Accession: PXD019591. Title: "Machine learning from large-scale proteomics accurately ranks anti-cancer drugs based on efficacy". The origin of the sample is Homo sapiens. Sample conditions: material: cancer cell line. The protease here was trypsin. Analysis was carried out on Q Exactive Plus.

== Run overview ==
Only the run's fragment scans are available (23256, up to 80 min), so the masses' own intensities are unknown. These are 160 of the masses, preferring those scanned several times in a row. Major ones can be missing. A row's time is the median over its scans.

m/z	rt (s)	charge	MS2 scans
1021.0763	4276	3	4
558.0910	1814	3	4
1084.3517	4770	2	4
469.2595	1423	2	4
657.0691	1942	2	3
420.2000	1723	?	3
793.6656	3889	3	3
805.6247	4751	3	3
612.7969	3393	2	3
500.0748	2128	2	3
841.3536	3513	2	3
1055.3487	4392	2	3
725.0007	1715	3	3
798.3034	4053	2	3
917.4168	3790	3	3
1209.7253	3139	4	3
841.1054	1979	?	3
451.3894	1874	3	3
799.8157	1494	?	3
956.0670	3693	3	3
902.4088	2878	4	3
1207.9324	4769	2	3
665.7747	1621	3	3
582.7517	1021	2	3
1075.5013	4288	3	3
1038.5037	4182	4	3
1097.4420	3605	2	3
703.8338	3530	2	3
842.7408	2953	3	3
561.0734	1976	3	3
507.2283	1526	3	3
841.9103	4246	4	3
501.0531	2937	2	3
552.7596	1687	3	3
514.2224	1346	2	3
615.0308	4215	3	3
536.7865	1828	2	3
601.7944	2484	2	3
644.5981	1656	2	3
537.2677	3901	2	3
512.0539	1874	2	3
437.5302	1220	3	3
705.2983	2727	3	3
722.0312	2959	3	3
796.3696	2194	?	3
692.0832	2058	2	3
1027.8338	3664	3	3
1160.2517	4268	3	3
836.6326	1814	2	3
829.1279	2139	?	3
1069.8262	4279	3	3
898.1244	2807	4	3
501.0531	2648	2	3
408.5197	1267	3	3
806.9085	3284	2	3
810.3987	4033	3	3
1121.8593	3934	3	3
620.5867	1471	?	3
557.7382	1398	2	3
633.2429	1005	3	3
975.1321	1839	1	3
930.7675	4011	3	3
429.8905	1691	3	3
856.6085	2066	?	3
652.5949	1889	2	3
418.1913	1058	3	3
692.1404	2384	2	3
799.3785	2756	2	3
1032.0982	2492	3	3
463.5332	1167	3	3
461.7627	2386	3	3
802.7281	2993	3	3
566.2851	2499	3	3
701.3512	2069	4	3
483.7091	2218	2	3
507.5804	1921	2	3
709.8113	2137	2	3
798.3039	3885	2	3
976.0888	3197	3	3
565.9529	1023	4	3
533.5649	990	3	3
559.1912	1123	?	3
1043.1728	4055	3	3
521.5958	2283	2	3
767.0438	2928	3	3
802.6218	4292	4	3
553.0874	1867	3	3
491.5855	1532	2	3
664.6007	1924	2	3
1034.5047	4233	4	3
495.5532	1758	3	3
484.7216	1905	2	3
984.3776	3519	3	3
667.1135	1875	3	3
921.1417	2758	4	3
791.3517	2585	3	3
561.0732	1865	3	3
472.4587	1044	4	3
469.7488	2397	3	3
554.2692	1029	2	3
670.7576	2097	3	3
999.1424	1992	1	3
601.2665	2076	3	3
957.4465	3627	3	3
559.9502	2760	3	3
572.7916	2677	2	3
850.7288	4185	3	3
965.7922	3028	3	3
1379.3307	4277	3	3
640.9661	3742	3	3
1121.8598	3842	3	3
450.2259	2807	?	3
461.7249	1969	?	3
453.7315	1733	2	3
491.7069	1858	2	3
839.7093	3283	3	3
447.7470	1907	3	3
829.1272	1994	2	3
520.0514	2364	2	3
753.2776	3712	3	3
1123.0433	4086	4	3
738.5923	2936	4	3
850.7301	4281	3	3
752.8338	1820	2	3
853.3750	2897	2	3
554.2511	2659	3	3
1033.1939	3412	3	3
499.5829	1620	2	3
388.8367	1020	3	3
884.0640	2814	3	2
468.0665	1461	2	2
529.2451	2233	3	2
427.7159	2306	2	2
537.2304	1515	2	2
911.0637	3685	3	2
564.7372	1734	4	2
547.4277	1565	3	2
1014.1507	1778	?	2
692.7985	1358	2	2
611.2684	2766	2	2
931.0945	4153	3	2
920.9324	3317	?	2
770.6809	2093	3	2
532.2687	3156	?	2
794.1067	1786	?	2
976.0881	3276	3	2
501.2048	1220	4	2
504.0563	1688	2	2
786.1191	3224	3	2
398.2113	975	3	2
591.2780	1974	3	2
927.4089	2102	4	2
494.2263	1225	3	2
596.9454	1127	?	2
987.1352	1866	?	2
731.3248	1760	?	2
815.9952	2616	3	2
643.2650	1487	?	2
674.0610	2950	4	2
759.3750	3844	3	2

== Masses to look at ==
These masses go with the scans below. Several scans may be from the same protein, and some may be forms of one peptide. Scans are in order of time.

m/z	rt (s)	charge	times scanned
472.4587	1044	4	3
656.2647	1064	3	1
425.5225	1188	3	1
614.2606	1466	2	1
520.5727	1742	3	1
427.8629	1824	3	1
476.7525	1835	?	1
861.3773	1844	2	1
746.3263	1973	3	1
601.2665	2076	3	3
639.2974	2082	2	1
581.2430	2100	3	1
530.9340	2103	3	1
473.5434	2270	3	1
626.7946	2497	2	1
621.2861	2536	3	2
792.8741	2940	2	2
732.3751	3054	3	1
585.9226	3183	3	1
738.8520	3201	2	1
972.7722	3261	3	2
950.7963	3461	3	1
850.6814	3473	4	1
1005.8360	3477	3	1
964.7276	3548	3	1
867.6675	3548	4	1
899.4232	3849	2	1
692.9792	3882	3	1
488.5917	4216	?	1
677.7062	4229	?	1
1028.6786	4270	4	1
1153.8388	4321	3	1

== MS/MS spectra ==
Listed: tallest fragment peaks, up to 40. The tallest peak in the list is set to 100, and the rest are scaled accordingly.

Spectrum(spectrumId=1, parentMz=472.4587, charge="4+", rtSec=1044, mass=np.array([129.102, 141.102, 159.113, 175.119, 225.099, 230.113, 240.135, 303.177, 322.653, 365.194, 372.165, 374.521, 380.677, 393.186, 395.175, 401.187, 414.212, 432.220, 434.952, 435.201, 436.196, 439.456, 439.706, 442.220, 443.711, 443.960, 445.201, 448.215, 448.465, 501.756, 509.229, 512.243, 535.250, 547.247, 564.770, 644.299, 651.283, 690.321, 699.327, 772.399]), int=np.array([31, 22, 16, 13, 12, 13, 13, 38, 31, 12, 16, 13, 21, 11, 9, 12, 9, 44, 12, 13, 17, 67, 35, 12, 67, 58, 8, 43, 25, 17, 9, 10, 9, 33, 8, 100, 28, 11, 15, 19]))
What each peak is: {"y1": 175.12, "y2": 303.18, "y3": 432.22, "y4": 547.25, "y5": 644.30, "y5++": 322.65, "y6": 772.40, "y3-H2O": 414.21, "y7-NH3++": 442.22, "y12-NH3++": 690.32, "b4-H3PO4": 393.19, "b7-H3PO4": 651.28, "b9-H3PO4++": 445.20, "b10-H3PO4++": 509.23}
Ranking: {"S[Phospho]VSHGSNHTQKPDEQR": "very weak", "SVS[Phospho]HGSNHTQKPDEQR": "very weak", "SVSHGS[Phospho]NHTQKPDEQR": "very weak"}
Localization is not certain.
Source protein: Protein PRRC2C (PRRC2C, Q9Y520)

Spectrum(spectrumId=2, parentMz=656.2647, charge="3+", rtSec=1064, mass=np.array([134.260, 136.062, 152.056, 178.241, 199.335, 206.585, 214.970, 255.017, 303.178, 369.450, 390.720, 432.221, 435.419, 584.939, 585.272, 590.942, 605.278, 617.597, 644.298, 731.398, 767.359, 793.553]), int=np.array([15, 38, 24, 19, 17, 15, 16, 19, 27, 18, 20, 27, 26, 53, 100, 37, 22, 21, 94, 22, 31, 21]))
What each peak is: {"y2": 303.18, "y3": 432.22, "y5": 644.30, "y13++": 767.36}
Ranking: {"S[Phospho]VS[Phospho]HGSNHTQKPDEQR": "very weak", "SVS[Phospho]HGS[Phospho]NHTQKPDEQR": "very weak", "SVS[Phospho]HGSNHT[Phospho]QKPDEQR": "very weak", "S[Phospho]VSHGS[Phospho]NHTQKPDEQR": "very weak"}
Localization is not certain.
Source protein: Protein PRRC2C (PRRC2C, Q9Y520), if the peptide is right

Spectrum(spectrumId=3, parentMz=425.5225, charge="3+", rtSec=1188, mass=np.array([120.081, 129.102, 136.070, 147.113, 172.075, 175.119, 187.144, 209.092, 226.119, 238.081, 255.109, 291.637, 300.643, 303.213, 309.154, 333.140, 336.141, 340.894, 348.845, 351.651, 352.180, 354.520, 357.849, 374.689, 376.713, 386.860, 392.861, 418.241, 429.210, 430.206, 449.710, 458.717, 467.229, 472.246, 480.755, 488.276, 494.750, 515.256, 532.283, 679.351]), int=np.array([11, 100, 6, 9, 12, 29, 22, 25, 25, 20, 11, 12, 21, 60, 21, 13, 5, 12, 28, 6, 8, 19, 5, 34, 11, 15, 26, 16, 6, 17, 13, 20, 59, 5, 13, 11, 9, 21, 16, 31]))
What each peak is: {"y1": 175.12, "y2": 303.21, "y3": 418.24, "y4": 532.28, "y5": 679.35, "b4": 429.21, "y4-NH3": 515.26, "y6-H3PO4++": 374.69, "y8-H3PO4++": 467.23, "b2-H2O": 226.12, "p-H3PO4+++": 392.86, "Imm-F": 120.08}
Ranking: {"DKGQS[Phospho]FNDKR": "very strong"}
Source protein: Isoform 2 of Disks large homolog 1 (DLG1, Q12959-2)

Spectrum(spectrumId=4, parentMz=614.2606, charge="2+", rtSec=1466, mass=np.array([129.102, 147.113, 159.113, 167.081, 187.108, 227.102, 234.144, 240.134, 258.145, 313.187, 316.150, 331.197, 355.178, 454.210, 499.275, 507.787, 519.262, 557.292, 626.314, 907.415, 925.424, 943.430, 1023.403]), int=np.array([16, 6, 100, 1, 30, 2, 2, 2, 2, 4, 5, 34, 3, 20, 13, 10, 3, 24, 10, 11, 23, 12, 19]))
What each peak is: {"y1": 147.11, "y2": 234.14, "y3": 331.20, "y5": 557.29, "b2": 187.11, "b3": 316.15, "y1-H2O": 129.10, "y3-H2O": 313.19, "y6-H3PO4": 626.31, "y9-H3PO4": 943.43, "y9-H2O": 1023.40, "a2": 159.11, "internal PE": 227.10}
Ranking: {"SVESTS[Phospho]PEPSK": "strong"}
Source protein: Protein SON (SON, P18583)

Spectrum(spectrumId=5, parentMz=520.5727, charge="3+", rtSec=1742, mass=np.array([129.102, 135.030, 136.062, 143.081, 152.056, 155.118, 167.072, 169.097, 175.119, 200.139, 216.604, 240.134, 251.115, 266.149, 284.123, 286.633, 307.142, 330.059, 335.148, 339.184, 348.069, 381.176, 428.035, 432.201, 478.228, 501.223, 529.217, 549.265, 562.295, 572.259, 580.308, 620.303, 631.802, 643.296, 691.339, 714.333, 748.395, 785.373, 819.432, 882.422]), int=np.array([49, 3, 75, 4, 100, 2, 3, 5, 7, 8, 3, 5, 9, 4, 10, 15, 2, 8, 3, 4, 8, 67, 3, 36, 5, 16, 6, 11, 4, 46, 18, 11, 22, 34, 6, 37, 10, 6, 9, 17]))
What each peak is: {"y1": 175.12, "y2": 335.15, "y3": 432.20, "y3++": 216.60, "b2": 200.14, "b6": 580.31, "b7++": 339.18, "b8": 748.40, "b9": 819.43, "y4-H3PO4": 501.22, "y4-H3PO4++": 251.12, "y5-H3PO4": 572.26, "y5-H3PO4++": 286.63, "y6-H3PO4": 643.30, "y7-H3PO4": 714.33, "y8-H3PO4": 785.37, "y9-H3PO4": 882.42, "y13-H3PO4++": 631.80, "b6-H2O": 562.30, "internal AA": 143.08, "internal PA": 169.10, "internal PAA": 240.13, "internal PPA": 266.15, "internal PAD": 284.12, "internal PPAD": 381.18, "internal PPADP": 478.23, "internal PPADPA": 549.27}
Ranking: {"AKPPADPAAAAS[Phospho]PC[Carbamidomethyl]R": "very strong"}
Source protein: Egl nine homolog 1 (EGLN1, Q9GZT9)

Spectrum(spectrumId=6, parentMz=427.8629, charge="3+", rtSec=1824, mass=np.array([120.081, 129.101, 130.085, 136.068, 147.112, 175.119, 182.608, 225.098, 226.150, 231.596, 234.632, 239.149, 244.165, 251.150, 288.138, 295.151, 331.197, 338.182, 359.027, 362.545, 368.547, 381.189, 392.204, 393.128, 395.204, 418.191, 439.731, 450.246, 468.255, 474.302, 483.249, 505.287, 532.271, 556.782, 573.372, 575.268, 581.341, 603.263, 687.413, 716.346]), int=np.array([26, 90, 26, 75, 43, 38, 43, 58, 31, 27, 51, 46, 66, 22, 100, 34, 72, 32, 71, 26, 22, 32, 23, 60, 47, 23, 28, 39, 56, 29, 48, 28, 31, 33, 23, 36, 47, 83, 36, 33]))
What each peak is: {"y1": 147.11, "y2": 244.17, "y3": 331.20, "y4": 468.26, "y4++": 234.63, "y5": 581.34, "y1-H2O": 129.10, "y1-NH3": 130.09, "y4-H2O": 450.25, "b3-H3PO4": 393.13, "b5-H3PO4": 603.26, "b6-H3PO4": 716.35, "p-H3PO4+++": 395.20, "internal IHS": 338.18}
Ranking: {"S[Phospho]RS[Phospho]PIIHSPK": "very strong"}
Source protein: Pre-mRNA cleavage complex 2 protein Pcf11 (PCF11, O94913)

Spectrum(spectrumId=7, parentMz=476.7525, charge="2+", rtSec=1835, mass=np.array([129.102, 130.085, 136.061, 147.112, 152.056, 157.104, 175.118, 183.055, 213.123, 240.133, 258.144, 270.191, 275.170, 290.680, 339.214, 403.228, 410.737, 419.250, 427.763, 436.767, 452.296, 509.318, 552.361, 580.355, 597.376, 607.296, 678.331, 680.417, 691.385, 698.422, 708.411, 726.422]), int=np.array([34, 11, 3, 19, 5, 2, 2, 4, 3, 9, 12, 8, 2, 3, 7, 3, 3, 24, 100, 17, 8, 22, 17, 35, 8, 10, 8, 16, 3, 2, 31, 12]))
What each peak is: {"y1": 147.11, "y2": 275.17, "y4": 403.23, "b2": 270.19, "b5": 607.30, "b6": 678.33, "y1-H2O": 129.10, "y1-NH3": 130.09, "y2-NH3": 258.14, "y7-H3PO4": 698.42, "b3-H3PO4": 339.21, "b4-H3PO4": 452.30, "b5-H3PO4": 509.32, "b6-H3PO4": 580.36, "b6-H3PO4++": 290.68, "b7-H3PO4": 708.41, "p-H3PO4++": 427.76}
Ranking: {"RLS[Phospho]LGAQK": "very strong"}
Source protein: SH2 domain-containing protein 4A (SH2D4A, Q9H788)

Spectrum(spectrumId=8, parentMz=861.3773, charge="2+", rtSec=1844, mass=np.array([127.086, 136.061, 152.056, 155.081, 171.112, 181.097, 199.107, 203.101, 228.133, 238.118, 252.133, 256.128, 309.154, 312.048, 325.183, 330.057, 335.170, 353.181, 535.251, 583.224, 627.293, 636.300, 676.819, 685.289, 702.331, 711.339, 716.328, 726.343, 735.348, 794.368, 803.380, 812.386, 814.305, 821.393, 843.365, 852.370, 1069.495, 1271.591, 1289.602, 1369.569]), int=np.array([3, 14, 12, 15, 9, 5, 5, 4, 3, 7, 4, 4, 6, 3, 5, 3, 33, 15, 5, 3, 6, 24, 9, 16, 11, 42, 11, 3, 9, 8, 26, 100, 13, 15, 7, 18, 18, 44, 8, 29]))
What each peak is: {"y2": 203.10, "y5": 583.22, "y8": 814.31, "y14": 1369.57, "y14++": 685.29, "b2": 155.08, "b3": 252.13, "b4": 353.18, "y8-H3PO4": 716.33, "y14-H3PO4": 1271.59, "y14-H3PO4++": 636.30, "y16-H3PO4++": 735.35, "b4-H2O": 335.17, "b16-H3PO4++": 711.34, "a2": 127.09, "p-H3PO4++": 812.39, "p-H2O++": 852.37, "internal PT-CO": 171.11, "internal PT-H2O": 181.10, "internal PT": 199.11, "internal GPT-H2O": 238.12, "internal GPT": 256.13}
Ranking: {"PGPTPSGTNVGSSGRS[Phospho]PS": "moderate", "PGPTPSGTNVGSSGRSPS[Phospho]": "very weak"}
Localization is not certain.
Source protein: Protein transport protein Sec61 subunit beta (SEC61B, P60468)

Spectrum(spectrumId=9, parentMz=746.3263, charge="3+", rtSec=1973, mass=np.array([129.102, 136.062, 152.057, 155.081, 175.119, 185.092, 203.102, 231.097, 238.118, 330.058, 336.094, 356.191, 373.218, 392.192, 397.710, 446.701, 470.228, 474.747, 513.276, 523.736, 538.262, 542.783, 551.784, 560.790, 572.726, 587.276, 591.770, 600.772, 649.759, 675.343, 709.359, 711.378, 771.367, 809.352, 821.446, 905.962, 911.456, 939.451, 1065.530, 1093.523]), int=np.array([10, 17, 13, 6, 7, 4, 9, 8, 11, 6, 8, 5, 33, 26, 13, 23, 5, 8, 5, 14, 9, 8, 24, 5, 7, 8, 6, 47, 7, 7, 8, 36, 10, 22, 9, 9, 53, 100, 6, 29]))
What each peak is: {"y1": 175.12, "y3": 373.22, "y7": 809.35, "y10++": 572.73, "y12++": 649.76, "b2": 231.10, "b5": 587.28, "b7": 771.37, "b9": 939.45, "b9++": 470.23, "b11": 1093.52, "y3-NH3": 356.19, "y5-H3PO4": 513.28, "y7-H3PO4": 711.38, "y8-H3PO4++": 446.70, "y10-H3PO4++": 523.74, "y12-H3PO4++": 600.77, "b11-H2O++": 538.26, "a2": 203.10, "a9": 911.46, "a11": 1065.53, "internal PG": 155.08, "internal PS": 185.09, "internal PGT[Phospho]": 336.09}
Ranking: {"TEEARPSPAPGPGT[Phospho]PTGT[Phospho]PTR": "strong", "TEEARPSPAPGPGT[Phospho]PT[Phospho]GTPTR": "very weak"}
Localization is not certain.
Source protein: TBC1 domain family member 10B (TBC1D10B, Q4KMP7)

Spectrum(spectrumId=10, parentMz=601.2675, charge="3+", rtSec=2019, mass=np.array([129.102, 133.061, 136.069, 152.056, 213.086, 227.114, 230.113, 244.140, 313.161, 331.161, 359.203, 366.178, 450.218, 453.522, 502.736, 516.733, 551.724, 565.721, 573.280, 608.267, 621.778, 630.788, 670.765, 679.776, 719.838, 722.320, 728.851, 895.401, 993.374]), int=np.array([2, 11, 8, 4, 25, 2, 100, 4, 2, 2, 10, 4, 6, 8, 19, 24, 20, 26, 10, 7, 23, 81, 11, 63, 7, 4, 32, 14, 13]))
What each peak is: {"y1": 133.06, "y2": 230.11, "y3": 331.16, "b2": 244.14, "b9": 993.37, "b10++": 565.72, "b12++": 679.78, "y2-NH3": 213.09, "b2-NH3": 227.11, "b3-H3PO4": 313.16, "b4-H3PO4": 450.22, "b9-H3PO4": 895.40, "b10-H3PO4++": 516.73, "b11-H3PO4++": 573.28, "b12-H3PO4++": 630.79, "b12-H2O++": 670.77, "internal HLD": 366.18}
Ranking: {"SRS[Phospho]HTSEGAHLDITPN": "moderate", "SRSHTS[Phospho]EGAHLDITPN": "very weak", "SRSHT[Phospho]SEGAHLDITPN": "very weak", "S[Phospho]RSHTSEGAHLDITPN": "very weak"}
Localization is not certain.
Source protein: Protein NDRG1 (NDRG1, Q92597)

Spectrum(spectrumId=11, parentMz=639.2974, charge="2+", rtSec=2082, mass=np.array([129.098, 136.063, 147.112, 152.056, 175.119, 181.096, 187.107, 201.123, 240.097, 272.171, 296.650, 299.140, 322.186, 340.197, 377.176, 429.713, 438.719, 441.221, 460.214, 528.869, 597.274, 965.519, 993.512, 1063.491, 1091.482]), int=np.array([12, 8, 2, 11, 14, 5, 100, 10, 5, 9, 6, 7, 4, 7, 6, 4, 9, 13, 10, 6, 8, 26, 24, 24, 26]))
What each peak is: no assignments
Ranking: not identified

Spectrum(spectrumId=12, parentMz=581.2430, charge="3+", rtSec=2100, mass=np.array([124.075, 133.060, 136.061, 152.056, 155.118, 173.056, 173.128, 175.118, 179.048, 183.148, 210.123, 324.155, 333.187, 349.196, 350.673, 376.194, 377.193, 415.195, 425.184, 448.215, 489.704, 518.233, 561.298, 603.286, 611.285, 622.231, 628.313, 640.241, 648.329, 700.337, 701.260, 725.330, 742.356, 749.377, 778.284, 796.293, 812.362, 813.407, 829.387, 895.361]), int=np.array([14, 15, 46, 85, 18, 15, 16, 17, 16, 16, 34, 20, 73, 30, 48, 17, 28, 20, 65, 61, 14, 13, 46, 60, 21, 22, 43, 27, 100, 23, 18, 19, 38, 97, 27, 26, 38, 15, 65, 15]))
What each peak is: {"y1": 175.12, "y3": 333.19, "y4": 448.22, "y5": 561.30, "y6": 648.33, "y7": 749.38, "b6-H3PO4": 622.23, "b8-H3PO4": 796.29, "b9-H3PO4": 895.36}
Ranking: {"S[Phospho]RTAS[Phospho]GSSVTSLDGTR": "very weak", "S[Phospho]RTASGS[Phospho]SVTSLDGTR": "very weak", "S[Phospho]RT[Phospho]ASGSSVTSLDGTR": "very weak", "SRT[Phospho]ASGS[Phospho]SVTSLDGTR": "very weak"}
Localization is not certain.
Source protein: Protein NDRG1 (NDRG1, Q92597), if the peptide is right

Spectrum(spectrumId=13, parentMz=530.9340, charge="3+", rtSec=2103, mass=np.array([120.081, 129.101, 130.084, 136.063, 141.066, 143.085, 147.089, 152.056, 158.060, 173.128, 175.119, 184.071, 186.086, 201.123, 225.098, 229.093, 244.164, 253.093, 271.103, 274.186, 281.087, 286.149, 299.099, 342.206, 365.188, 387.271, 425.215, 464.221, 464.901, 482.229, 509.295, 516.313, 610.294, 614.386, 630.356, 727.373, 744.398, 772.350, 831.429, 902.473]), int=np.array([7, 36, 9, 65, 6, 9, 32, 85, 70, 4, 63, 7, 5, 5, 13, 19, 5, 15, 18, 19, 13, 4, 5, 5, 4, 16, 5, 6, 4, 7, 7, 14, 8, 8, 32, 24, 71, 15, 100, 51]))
What each peak is: {"y5": 614.39, "y13++": 727.37, "b2": 225.10, "b4": 425.22, "b6": 610.29, "y1-H2O": 129.10, "y1-NH3": 130.08, "y6-H3PO4++": 342.21, "b5-H2O": 464.22}
Ranking: {"HSSLGQSLS[Phospho]PEKIK": "moderate", "HSSLGQS[Phospho]LSPEKIK": "very weak"}
Localization is not certain.
Source protein: Retroelement silencing factor 1 (RESF1, Q9HCM1)

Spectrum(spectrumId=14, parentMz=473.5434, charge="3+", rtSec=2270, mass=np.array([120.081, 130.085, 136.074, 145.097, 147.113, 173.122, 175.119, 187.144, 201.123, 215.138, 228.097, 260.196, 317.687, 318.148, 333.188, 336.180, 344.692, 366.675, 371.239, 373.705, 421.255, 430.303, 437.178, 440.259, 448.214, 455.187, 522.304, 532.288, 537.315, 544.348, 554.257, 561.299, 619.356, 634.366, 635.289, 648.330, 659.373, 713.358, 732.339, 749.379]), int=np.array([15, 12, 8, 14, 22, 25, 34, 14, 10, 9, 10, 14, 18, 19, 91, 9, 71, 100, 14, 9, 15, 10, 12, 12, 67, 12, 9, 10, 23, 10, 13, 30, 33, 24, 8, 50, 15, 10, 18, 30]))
What each peak is: {"y1": 175.12, "y3": 333.19, "y4": 448.21, "y5": 561.30, "y6": 648.33, "y7": 749.38, "y7-NH3++": 366.68, "a2": 145.10, "internal VT": 201.12}
Ranking: {"TAS[Phospho]GSSVTSLDGTR": "very weak", "T[Phospho]ASGSSVTSLDGTR": "very weak", "TASGSS[Phospho]VTSLDGTR": "very weak", "TASGS[Phospho]SVTSLDGTR": "very weak"}
Localization is not certain.
Source protein: Protein NDRG1 (NDRG1, Q92597)

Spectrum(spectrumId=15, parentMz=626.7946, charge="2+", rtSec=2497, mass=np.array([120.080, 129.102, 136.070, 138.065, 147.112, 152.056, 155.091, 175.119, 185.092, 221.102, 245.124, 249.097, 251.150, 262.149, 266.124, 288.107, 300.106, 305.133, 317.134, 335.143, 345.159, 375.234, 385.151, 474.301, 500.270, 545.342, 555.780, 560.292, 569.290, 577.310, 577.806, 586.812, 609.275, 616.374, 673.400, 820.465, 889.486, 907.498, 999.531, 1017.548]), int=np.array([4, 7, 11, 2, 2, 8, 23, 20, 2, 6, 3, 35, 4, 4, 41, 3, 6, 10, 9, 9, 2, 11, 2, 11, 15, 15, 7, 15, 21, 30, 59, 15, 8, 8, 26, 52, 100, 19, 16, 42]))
What each peak is: {"y1": 175.12, "y2": 262.15, "y3": 375.23, "y4": 474.30, "y5": 545.34, "y6": 616.37, "y7": 673.40, "y8": 820.47, "b2": 266.12, "y2-NH3": 245.12, "y9-H3PO4": 889.49, "y10-H3PO4": 1017.55, "b2-NH3": 249.10, "b3-H3PO4": 335.14, "p-H3PO4++": 577.81, "Imm-F": 120.08}
Ranking: {"HQS[Phospho]FGAAVLSR": "very strong"}
Source protein: Rho guanine nucleotide exchange factor 16 (ARHGEF16, Q5VV41)

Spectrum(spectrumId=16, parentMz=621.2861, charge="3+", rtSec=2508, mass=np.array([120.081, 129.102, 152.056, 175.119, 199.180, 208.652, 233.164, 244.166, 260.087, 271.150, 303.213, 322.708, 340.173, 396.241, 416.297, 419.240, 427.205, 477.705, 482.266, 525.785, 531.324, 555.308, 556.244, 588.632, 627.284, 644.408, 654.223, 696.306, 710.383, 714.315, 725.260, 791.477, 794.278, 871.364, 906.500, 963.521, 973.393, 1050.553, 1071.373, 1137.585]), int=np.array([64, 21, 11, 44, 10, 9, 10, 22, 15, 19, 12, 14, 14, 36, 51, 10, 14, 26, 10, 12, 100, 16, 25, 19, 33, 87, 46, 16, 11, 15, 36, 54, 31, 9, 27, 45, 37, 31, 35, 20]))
What each peak is: {"y1": 175.12, "y8": 906.50, "y9": 963.52, "y9++": 482.27, "y10": 1050.55, "y10++": 525.79, "y11": 1137.59, "b6-NH3": 794.28}
Ranking: {"LWNT[Phospho]ESSGVHGSTLHR with an M+1 precursor": "moderate"}
Source protein: Mitogen-activated protein kinase-binding protein 1 (MAPKBP1, O60336), if the peptide is right

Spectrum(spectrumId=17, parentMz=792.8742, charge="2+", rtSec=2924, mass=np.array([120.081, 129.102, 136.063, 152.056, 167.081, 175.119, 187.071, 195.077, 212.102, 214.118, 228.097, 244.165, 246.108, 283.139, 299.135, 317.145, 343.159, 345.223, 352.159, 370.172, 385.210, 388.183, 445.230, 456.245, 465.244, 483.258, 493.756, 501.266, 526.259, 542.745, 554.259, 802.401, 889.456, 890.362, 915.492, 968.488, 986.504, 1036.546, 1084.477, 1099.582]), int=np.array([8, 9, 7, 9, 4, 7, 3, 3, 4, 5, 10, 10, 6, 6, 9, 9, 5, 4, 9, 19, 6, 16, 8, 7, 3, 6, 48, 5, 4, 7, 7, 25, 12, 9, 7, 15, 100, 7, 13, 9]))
What each peak is: {"y1": 175.12, "y3": 345.22, "y10": 1084.48, "y10++": 542.75, "b3": 246.11, "b4": 317.15, "b5": 388.18, "b6": 501.27, "y9-H3PO4": 889.46, "y9-H3PO4++": 445.23, "y10-H3PO4": 986.50, "y10-H3PO4++": 493.76, "y11-H3PO4": 1099.58, "b3-H2O": 228.10, "b4-H2O": 299.14, "b5-H2O": 370.17, "b6-H2O": 483.26, "internal AAA": 214.12}
Ranking: {"SSAAALPPGSYAS[Phospho]LGR": "moderate", "SSAAALPPGS[Phospho]YASLGR": "very weak"}
Localization is not certain.
Source protein: CLIP-associating protein 1 (CLASP1, Q7Z460)

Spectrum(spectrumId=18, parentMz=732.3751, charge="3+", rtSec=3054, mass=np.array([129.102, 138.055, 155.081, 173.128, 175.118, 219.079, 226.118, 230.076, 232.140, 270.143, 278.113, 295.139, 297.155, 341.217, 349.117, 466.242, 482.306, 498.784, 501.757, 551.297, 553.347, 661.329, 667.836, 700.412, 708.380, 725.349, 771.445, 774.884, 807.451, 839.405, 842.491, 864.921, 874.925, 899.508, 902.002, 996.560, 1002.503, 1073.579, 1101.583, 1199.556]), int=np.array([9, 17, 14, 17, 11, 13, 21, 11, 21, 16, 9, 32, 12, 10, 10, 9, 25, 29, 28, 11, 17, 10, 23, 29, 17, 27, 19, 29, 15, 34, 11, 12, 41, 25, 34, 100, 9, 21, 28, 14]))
What each peak is: {"y1": 175.12, "y4": 482.31, "y5": 553.35, "y6": 700.41, "y7": 771.45, "y8": 842.49, "y9": 899.51, "y10": 996.56, "y10++": 498.78, "y19++": 902.00, "b12": 1199.56, "b3-H3PO4": 295.14, "b10-H3PO4++": 466.24, "b11-H3PO4": 1002.50, "b11-H3PO4++": 501.76, "b12-H3PO4": 1101.58, "b12-H3PO4++": 551.30, "internal PG": 155.08, "internal PQ": 226.12, "internal QPA": 297.16}
Ranking: {"S[Phospho]PQPARPGSAAVPGAAFAPIPR": "very strong"}
Source protein: Isoform 2 of Synaptopodin (SYNPO, Q8N3V7-2)

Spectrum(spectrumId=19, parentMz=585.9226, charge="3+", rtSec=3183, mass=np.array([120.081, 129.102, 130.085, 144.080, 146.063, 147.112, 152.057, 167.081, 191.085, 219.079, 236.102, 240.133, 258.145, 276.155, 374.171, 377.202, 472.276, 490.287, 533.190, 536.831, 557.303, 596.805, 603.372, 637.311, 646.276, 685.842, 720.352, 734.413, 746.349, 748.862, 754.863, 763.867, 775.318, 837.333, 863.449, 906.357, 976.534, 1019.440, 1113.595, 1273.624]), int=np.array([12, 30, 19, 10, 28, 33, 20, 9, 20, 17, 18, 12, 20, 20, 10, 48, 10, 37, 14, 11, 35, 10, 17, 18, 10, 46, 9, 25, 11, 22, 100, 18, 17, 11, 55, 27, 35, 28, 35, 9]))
What each peak is: {"y1": 147.11, "y2": 276.16, "y3": 377.20, "y4": 490.29, "y5": 603.37, "y6": 734.41, "y7": 863.45, "y8": 976.53, "y9": 1113.60, "y9++": 557.30, "y10": 1273.62, "y10++": 637.31, "y11++": 685.84, "b2": 219.08, "y1-H2O": 129.10, "y1-NH3": 130.09, "y2-H2O": 258.15, "y4-H2O": 472.28, "y12-H3PO4++": 720.35, "y13-H3PO4++": 763.87, "a2": 191.09, "internal IEM": 374.17}
Ranking: {"MSS[Phospho]PC[Carbamidomethyl]HIEMILTEK": "very strong"}
Source protein: Large ribosomal subunit protein uL22 (RPL17, P18621)

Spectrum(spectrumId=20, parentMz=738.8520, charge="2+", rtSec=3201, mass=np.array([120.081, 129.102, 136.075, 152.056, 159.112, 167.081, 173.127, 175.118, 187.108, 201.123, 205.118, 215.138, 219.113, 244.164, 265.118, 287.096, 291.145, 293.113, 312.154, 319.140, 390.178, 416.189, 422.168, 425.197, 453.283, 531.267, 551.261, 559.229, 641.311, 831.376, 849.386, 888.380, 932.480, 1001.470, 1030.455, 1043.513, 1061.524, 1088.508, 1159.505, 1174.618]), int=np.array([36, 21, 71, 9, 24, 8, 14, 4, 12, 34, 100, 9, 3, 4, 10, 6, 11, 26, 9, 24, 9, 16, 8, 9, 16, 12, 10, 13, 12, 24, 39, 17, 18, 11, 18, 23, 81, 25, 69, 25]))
What each peak is: {"y2": 205.12, "b5": 551.26, "b10": 1030.46, "b11": 1159.51, "y2-H2O": 187.11, "b5-H3PO4": 453.28, "b9-H2O": 849.39, "b9-H2O++": 425.20, "b10-H3PO4": 932.48, "b11-H3PO4": 1061.52, "b11-H3PO4++": 531.27, "b12-H3PO4": 1174.62, "internal IS-CO": 173.13, "internal IS": 201.12, "internal TY": 265.12, "internal YE": 293.11, "Imm-Y": 136.08}
Ranking: {"KVS[Phospho]GVGGTTYEISV": "strong"}
Source protein: Palmitoyltransferase ZDHHC5 (ZDHHC5, Q9C0B5) (or a close relative)

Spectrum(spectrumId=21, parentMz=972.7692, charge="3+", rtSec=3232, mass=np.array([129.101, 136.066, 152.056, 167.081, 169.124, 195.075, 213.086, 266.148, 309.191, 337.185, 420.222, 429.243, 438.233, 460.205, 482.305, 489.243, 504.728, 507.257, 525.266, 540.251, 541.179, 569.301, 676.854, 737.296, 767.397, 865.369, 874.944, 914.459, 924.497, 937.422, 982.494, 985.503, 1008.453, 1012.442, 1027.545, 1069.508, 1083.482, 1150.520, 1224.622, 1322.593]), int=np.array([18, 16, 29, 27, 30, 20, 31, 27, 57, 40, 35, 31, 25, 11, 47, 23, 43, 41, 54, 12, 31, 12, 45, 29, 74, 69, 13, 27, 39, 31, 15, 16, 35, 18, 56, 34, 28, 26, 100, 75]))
What each peak is: {"b5": 541.18, "b7": 737.30, "b9": 937.42, "b10": 1008.45, "b10++": 504.73, "b11++": 540.25, "b12": 1150.52, "b14": 1322.59, "y1-H2O": 129.10, "y11-H3PO4": 1027.55, "y14-H3PO4++": 676.85, "b9-H2O++": 460.21}
Ranking: {"AHC[Carbamidomethyl]GDPVSLAAAGDGSPDIGPTGELS[Phospho]GSLK": "weak", "AHC[Carbamidomethyl]GDPVSLAAAGDGSPDIGPTGELSGS[Phospho]LK": "very weak", "AHC[Carbamidomethyl]GDPVSLAAAGDGSPDIGPT[Phospho]GELSGSLK": "very weak"}
Localization is not certain.
Source protein: FYVE, RhoGEF and PH domain-containing protein 3 (FGD3, Q5JSP0)

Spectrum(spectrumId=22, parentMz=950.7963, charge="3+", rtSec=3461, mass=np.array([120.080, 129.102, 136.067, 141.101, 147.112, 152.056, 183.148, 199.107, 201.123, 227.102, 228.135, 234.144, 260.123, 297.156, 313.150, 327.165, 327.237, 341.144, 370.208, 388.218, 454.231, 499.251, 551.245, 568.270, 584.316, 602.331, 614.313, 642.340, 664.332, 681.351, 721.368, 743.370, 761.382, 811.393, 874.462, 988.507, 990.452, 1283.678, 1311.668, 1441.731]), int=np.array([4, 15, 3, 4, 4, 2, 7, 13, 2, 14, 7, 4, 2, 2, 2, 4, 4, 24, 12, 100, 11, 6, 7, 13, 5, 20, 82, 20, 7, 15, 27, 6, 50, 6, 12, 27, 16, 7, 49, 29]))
What each peak is: {"y1": 147.11, "y2": 234.14, "y4": 388.22, "y6": 614.31, "y7": 761.38, "y8": 874.46, "y9": 988.51, "y13": 1441.73, "y13++": 721.37, "y19++": 990.45, "b3": 327.24, "b6": 602.33, "y1-H2O": 129.10, "y4-H2O": 370.21, "y5-H2O": 499.25, "y7-H2O": 743.37, "y12-NH3++": 664.33, "b6-H2O": 584.32, "b15-H3PO4": 1311.67, "internal PT": 199.11, "internal PE": 227.10, "internal NL": 228.14, "internal PTAG": 327.17, "internal PEN": 341.14, "internal PENL": 454.23, "internal PENLN": 568.27, "internal PENLNL": 681.35, "Imm-F": 120.08}
Ranking: {"KVVGSMPTAGSAGS[Phospho]VPENLNLFPEPGSK": "moderate", "KVVGSMPTAGS[Phospho]AGSVPENLNLFPEPGSK": "very weak"}
Localization is not certain.
Source protein: Stromal membrane-associated protein 2 (SMAP2, Q8WU79)

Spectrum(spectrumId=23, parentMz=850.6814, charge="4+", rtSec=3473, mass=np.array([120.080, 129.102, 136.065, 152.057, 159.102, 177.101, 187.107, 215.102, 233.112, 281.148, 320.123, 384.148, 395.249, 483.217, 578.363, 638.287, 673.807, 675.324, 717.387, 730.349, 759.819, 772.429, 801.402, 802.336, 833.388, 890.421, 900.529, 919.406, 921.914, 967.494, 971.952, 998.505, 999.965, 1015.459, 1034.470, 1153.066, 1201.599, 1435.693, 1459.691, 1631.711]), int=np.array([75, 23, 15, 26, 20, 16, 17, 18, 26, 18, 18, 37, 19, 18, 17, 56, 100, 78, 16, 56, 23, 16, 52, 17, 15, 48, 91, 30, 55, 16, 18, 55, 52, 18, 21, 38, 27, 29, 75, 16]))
What each peak is: {"y7": 675.32, "y9": 833.39, "y10": 890.42, "y15": 1435.69, "y23++": 1153.07, "y24++": 1201.60, "y24+++": 801.40, "b9": 998.51, "y1-H2O": 129.10, "b6-H3PO4": 578.36, "b9-H3PO4": 900.53, "Imm-F": 120.08}
Ranking: {"KLGPIS[Phospho]PPQPPSVSAWNKPLTSFGSAPSSEGAK": "weak"}
Source protein: Protein PRRC2C (PRRC2C, Q9Y520), if the peptide is right

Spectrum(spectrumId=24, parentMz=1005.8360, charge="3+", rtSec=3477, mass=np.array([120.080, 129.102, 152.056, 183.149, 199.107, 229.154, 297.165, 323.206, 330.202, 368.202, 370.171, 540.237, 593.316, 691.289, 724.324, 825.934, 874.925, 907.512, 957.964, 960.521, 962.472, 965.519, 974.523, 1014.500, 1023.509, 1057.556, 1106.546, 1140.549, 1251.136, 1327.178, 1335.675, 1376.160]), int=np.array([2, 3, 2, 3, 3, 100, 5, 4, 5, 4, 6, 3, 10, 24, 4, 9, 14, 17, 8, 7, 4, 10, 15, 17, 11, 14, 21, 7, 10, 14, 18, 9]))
What each peak is: {"y2": 229.15, "y3": 330.20, "b7": 691.29, "b12": 1140.55, "b18++": 874.93, "b21++": 1023.51, "b3-H3PO4": 297.17, "b4-H3PO4": 368.20, "b7-H3PO4": 593.32, "b18-H3PO4++": 825.93, "b20-H2O++": 957.96, "b21-H3PO4++": 974.52, "b21-H2O++": 1014.50, "b23-H2O++": 1106.55, "b27-H3PO4++": 1251.14, "internal PT": 199.11, "internal PTGN": 370.17}
Ranking: {"RAS[Phospho]AGPAPGPVVTAEGLHPSLPSPTGNSTPL": "strong"}
Source protein: TBC1 domain family member 10B (TBC1D10B, Q4KMP7)

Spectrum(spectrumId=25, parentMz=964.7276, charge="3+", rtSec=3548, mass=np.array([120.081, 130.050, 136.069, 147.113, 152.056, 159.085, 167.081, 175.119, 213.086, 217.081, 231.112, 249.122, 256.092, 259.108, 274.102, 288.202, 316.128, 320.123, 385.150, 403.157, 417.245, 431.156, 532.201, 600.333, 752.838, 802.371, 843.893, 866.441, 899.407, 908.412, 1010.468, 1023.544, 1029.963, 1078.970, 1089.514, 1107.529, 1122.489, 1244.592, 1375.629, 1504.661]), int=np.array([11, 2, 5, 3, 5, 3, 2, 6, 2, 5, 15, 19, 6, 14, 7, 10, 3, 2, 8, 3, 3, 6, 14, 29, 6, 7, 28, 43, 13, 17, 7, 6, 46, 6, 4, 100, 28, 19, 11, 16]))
What each peak is: {"y1": 175.12, "y2": 288.20, "y3": 417.25, "y8": 1010.47, "y9": 1107.53, "y10": 1244.59, "y11": 1375.63, "y12": 1504.66, "y12++": 752.84, "y13++": 802.37, "y9-H2O": 1089.51, "y14-H3PO4++": 843.89, "y15-H3PO4++": 908.41, "y17-H3PO4++": 1029.96, "b2-H2O": 259.11, "b3-H2O": 316.13, "b4-H2O": 431.16, "b5-H2O": 532.20, "a2": 249.12, "internal DT": 217.08, "internal GDT-H2O": 256.09, "internal GDT": 274.10, "internal FGD": 320.12, "Imm-F": 120.08}
Ranking: {"EFGDTGEGWET[Phospho]VEMHPAYTEEELR": "very strong"}
Source protein: Nucleobindin-1 (NUCB1, Q02818)

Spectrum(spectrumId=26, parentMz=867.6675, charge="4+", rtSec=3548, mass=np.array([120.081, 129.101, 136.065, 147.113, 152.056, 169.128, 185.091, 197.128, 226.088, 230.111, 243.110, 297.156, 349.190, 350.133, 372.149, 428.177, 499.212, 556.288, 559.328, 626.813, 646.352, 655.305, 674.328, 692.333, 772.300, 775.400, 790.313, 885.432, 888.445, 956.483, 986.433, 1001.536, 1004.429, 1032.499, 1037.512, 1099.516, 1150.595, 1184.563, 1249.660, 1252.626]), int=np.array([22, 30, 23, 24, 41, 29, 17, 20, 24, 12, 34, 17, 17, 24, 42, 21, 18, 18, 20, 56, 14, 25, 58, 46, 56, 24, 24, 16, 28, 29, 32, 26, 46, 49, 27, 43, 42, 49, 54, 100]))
What each peak is: {"y1": 147.11, "y5": 556.29, "y9": 956.48, "y12": 1252.63, "y12++": 626.81, "b7": 790.31, "b9": 986.43, "b10": 1099.52, "y1-H2O": 129.10, "b7-H3PO4": 692.33, "b7-H2O": 772.30, "b10-H3PO4": 1001.54, "internal VP": 197.13, "internal PAQ": 297.16, "internal SFD": 350.13, "internal PGSGE": 428.18, "internal PGSGEA": 499.21, "Imm-F": 120.08}
Ranking: {"S[Phospho]HGLESVPVLPGSGEAGVSFDLPAQADTLHSANK": "weak"}
Source protein: WASH complex subunit 2A (WASHC2A, Q641Q2) (or a close relative), if the peptide is right

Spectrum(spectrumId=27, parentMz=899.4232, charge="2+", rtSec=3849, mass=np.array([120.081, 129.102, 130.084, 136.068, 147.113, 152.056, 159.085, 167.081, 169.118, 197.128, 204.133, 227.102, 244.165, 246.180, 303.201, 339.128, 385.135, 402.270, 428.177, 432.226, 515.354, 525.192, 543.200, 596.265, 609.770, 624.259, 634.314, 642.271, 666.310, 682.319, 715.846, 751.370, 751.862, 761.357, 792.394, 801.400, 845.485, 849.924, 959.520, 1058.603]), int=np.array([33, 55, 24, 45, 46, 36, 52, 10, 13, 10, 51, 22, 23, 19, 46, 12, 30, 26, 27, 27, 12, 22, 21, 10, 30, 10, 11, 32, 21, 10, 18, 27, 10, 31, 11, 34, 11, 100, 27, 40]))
What each peak is: {"y1": 147.11, "y2": 204.13, "y3": 303.20, "y4": 402.27, "y5": 515.35, "y8": 845.49, "y9": 959.52, "y10": 1058.60, "y1-H2O": 129.10, "y1-NH3": 130.08, "b5-H3PO4": 428.18, "b6-H3PO4": 543.20, "b7-H3PO4": 642.27}
Ranking: {"S[Phospho]ATDADVVNSGWLVVGK": "moderate", "SAT[Phospho]DADVVNSGWLVVGK": "very weak"}
Localization is not certain.
Source protein: Isoform 2 of Golgi-specific brefeldin A-resistance guanine nucleotide exchange factor 1 (GBF1, Q92538-2) (or a close relative)

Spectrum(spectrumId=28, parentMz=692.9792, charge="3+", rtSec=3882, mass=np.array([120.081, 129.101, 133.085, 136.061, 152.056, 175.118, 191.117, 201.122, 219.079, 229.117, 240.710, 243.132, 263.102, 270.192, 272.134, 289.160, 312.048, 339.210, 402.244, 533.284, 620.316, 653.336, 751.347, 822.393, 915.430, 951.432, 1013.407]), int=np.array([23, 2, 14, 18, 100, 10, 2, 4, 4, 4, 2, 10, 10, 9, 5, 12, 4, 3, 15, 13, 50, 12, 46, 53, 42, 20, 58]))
What each peak is: {"y1": 175.12, "y2": 289.16, "y3": 402.24, "y4": 533.28, "y5": 620.32, "y6": 751.35, "y7": 822.39, "y8": 951.43, "b2": 270.19, "b8": 1013.41, "y2-NH3": 272.13, "b3-H3PO4": 339.21, "b6-H3PO4": 653.34, "b8-H3PO4": 915.43, "internal DL-CO": 201.12, "internal MS": 219.08, "internal DL": 229.12, "internal LE": 243.13, "internal FD": 263.10, "Imm-F": 120.08}
Ranking: {"RLS[Phospho]ENAFDLEAMSMLNR": "very strong"}
Source protein: Protein SON (SON, P18583)

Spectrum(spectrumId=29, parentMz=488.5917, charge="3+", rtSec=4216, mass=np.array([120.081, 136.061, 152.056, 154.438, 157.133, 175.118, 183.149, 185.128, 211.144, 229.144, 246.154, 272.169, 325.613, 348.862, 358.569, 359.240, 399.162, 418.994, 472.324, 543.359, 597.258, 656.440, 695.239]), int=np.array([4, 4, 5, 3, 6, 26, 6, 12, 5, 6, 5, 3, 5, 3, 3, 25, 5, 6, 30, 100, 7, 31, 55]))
What each peak is: {"y1": 175.12, "y2": 246.15, "y3": 359.24, "y4": 472.32, "y5": 543.36, "y6": 656.44, "b6": 695.24, "b6-H3PO4": 597.26, "internal LA-CO": 157.13, "internal LA": 185.13}
Ranking: {"T[Phospho]PSSQNLLALLAR": "weak", "TPS[Phospho]SQNLLALLAR": "very weak", "TPSS[Phospho]QNLLALLAR": "very weak"}
Localization is not certain.
Source protein: Serine/threonine-protein kinase ULK1 (ULK1, O75385)

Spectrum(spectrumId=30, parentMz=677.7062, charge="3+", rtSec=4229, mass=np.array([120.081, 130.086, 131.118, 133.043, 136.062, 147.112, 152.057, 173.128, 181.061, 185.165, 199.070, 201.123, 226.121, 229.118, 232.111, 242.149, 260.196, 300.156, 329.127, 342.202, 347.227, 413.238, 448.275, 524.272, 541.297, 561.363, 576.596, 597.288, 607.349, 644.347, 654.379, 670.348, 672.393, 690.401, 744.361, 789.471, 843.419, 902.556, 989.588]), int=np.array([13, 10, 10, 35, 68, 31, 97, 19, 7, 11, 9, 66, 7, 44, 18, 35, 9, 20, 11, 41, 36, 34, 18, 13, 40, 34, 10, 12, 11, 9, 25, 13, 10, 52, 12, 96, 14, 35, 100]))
What each peak is: {"y1": 147.11, "y2": 260.20, "y3": 347.23, "y4": 448.28, "y5": 561.36, "y6": 690.40, "y7": 789.47, "y8": 902.56, "y9": 989.59, "b2": 242.15, "b5": 541.30, "b6": 654.38, "y1-NH3": 130.09, "y6-H2O": 672.39, "b5-NH3": 524.27, "internal SL-CO": 173.13, "internal SL": 201.12, "internal EV": 229.12, "internal AEV": 300.16, "internal EVL": 342.20, "internal AEVL": 413.24, "Imm-C(cam)": 133.04}
Ranking: {"LQAEVLEC[Carbamidomethyl]VSLVELTSLK": "very strong"}
Source protein: Adenine phosphoribosyltransferase (APRT, P07741)

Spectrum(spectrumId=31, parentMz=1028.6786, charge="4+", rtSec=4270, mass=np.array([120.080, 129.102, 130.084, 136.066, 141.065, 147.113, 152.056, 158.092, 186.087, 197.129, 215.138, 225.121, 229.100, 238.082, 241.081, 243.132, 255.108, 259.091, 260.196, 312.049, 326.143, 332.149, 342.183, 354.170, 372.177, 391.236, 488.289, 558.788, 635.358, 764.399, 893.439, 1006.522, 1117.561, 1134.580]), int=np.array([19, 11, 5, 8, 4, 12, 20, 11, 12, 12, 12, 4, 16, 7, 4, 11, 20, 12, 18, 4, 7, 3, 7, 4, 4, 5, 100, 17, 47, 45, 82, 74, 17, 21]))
What each peak is: {"y1": 147.11, "y2": 260.20, "y3": 391.24, "y4": 488.29, "y5": 635.36, "y6": 764.40, "y7": 893.44, "y8": 1006.52, "y9": 1134.58, "b2": 186.09, "y1-H2O": 129.10, "y1-NH3": 130.08, "y9-NH3": 1117.56, "y9-H2O++": 558.79, "b3-H3PO4": 255.11, "b4-H3PO4": 326.14, "a2": 158.09, "internal EL-CO": 215.14, "internal EL-H2O": 225.12, "internal PM": 229.10, "internal EE-H2O": 241.08, "internal EL": 243.13, "internal EE": 259.09, "internal PML": 342.18, "internal ELE": 372.18, "Imm-F": 120.08}
Ranking: {"NAS[Phospho]ASFQELEDKKELS[Phospho]EES[Phospho]EDEELQLEEFPMLK": "very weak", "NAS[Phospho]AS[Phospho]FQELEDKKELS[Phospho]EESEDEELQLEEFPMLK": "very weak", "NAS[Phospho]AS[Phospho]FQELEDKKELSEES[Phospho]EDEELQLEEFPMLK": "very weak", "NASAS[Phospho]FQELEDKKELS[Phospho]EES[Phospho]EDEELQLEEFPMLK": "very weak"}
Localization is not certain.
Source protein: DnaJ homolog subfamily C member 2 (DNAJC2, Q99543)

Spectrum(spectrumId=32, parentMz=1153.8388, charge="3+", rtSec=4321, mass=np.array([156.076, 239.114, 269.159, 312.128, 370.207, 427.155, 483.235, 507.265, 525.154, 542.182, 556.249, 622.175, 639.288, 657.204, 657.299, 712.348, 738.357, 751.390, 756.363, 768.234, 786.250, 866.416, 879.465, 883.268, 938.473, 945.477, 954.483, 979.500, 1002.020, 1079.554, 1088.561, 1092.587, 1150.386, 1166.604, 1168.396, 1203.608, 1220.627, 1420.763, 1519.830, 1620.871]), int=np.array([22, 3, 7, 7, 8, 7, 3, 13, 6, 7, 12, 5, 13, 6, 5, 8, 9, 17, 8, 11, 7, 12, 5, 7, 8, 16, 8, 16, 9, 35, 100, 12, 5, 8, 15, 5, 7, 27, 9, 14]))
What each peak is: {"y1": 156.08, "y2": 269.16, "y3": 370.21, "y4": 507.27, "y6": 751.39, "y7": 866.42, "y8": 979.50, "y9": 1092.59, "y12": 1420.76, "y13": 1519.83, "y14": 1620.87, "y15++": 879.47, "y19++": 1088.56, "y21++": 1166.60, "y10-NH3": 1203.61, "y19-H2O++": 1079.55, "b4-H3PO4": 312.13, "b5-H3PO4": 427.16, "b6-H3PO4": 542.18, "b7-H3PO4": 657.20, "b8-H3PO4": 786.25, "internal HT": 239.11, "internal LMHT": 483.24, "internal PASYH": 556.25, "internal PASYHT": 657.30}
Ranking: {"GGQS[Phospho]DDDEDEGVPASYHTVSLQLLDLMHTLH": "very strong"}
Source protein: Isoform 2 of Golgi-specific brefeldin A-resistance guanine nucleotide exchange factor 1 (GBF1, Q92538-2)

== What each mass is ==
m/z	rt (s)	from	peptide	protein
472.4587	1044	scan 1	S[Phospho]VSHGSNHTQKPDEQR (site uncertain)	PRRC2C
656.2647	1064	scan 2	S[Phospho]VS[Phospho]HGSNHTQKPDEQR (only a guess)	PRRC2C, if the peptide is right
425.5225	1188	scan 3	DKGQS[Phospho]FNDKR	DLG1
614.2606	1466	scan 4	SVESTS[Phospho]PEPSK	SON
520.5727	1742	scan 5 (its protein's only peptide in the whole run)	AKPPADPAAAAS[Phospho]PC[Carbamidomethyl]R	EGLN1 (rests on one peptide)
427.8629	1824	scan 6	S[Phospho]RS[Phospho]PIIHSPK	PCF11
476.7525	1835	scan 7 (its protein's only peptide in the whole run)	RLS[Phospho]LGAQK	SH2D4A (rests on one peptide)
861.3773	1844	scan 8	PGPTPSGTNVGSSGRS[Phospho]PS (site uncertain)	SEC61B
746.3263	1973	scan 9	TEEARPSPAPGPGT[Phospho]PTGT[Phospho]PTR (site uncertain)	TBC1D10B
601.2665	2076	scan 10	SRS[Phospho]HTSEGAHLDITPN (site uncertain)	NDRG1
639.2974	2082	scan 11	not assigned	-
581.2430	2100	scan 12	S[Phospho]RTAS[Phospho]GSSVTSLDGTR (only a guess)	NDRG1, if the peptide is right
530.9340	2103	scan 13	HSSLGQSLS[Phospho]PEKIK (site uncertain)	RESF1
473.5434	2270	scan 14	TAS[Phospho]GSSVTSLDGTR (site uncertain)	NDRG1
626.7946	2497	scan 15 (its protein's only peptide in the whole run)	HQS[Phospho]FGAAVLSR	ARHGEF16 (rests on one peptide)
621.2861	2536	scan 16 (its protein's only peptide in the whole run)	LWNT[Phospho]ESSGVHGSTLHR with an M+1 precursor (uncertain)	MAPKBP1, if the peptide is right (rests on one peptide)
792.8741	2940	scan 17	SSAAALPPGSYAS[Phospho]LGR (site uncertain)	CLASP1
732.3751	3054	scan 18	S[Phospho]PQPARPGSAAVPGAAFAPIPR	SYNPO
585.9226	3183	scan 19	MSS[Phospho]PC[Carbamidomethyl]HIEMILTEK	RPL17
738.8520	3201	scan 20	KVS[Phospho]GVGGTTYEISV	ZDHHC5 (or a close relative)
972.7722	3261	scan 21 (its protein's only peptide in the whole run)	AHC[Carbamidomethyl]GDPVSLAAAGDGSPDIGPTGELS[Phospho]GSLK (site uncertain)	FGD3 (rests on one peptide)
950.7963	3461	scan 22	KVVGSMPTAGSAGS[Phospho]VPENLNLFPEPGSK (site uncertain)	SMAP2
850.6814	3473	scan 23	KLGPIS[Phospho]PPQPPSVSAWNKPLTSFGSAPSSEGAK (uncertain)	PRRC2C, if the peptide is right
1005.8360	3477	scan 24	RAS[Phospho]AGPAPGPVVTAEGLHPSLPSPTGNSTPL	TBC1D10B
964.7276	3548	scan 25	EFGDTGEGWET[Phospho]VEMHPAYTEEELR	NUCB1
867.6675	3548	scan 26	S[Phospho]HGLESVPVLPGSGEAGVSFDLPAQADTLHSANK (uncertain)	WASHC2A (or a close relative), if the peptide is right
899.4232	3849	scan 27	S[Phospho]ATDADVVNSGWLVVGK (site uncertain)	GBF1 (or a close relative)
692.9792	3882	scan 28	RLS[Phospho]ENAFDLEAMSMLNR	SON
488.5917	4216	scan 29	T[Phospho]PSSQNLLALLAR (site uncertain)	ULK1
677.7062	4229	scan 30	LQAEVLEC[Carbamidomethyl]VSLVELTSLK	APRT
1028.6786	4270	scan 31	NAS[Phospho]ASFQELEDKKELS[Phospho]EES[Phospho]EDEELQLEEFPMLK (site uncertain)	DNAJC2
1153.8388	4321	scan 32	GGQS[Phospho]DDDEDEGVPASYHTVSLQLLDLMHTLH	GBF1

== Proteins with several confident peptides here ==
- Scans 4 and 28: 2 peptides of Protein SON (SON, P18583). These scans cover residues 278-288 and 2236-2252 of its 2426 residues.
- Scans 9 and 24: 2 peptides of TBC1 domain family member 10B (TBC1D10B, Q4KMP7). These scans cover residues 135-155 and 685-715 of its 808 residues.
- Scans 10 and 14: 2 peptides of Protein NDRG1 (NDRG1, Q92597). These scans cover residues 328-341 and 362-377 of its 394 residues. Scan 12 may belong here too.
- Scans 27 and 32: 2 peptides of Isoform 2 of Golgi-specific brefeldin A-resistance guanine nucleotide exchange factor 1 (GBF1, Q92538-2). These scans cover residues 1336-1352 and 1473-1503 of its 1856 residues. 1 of the peptides could also come from a close relative.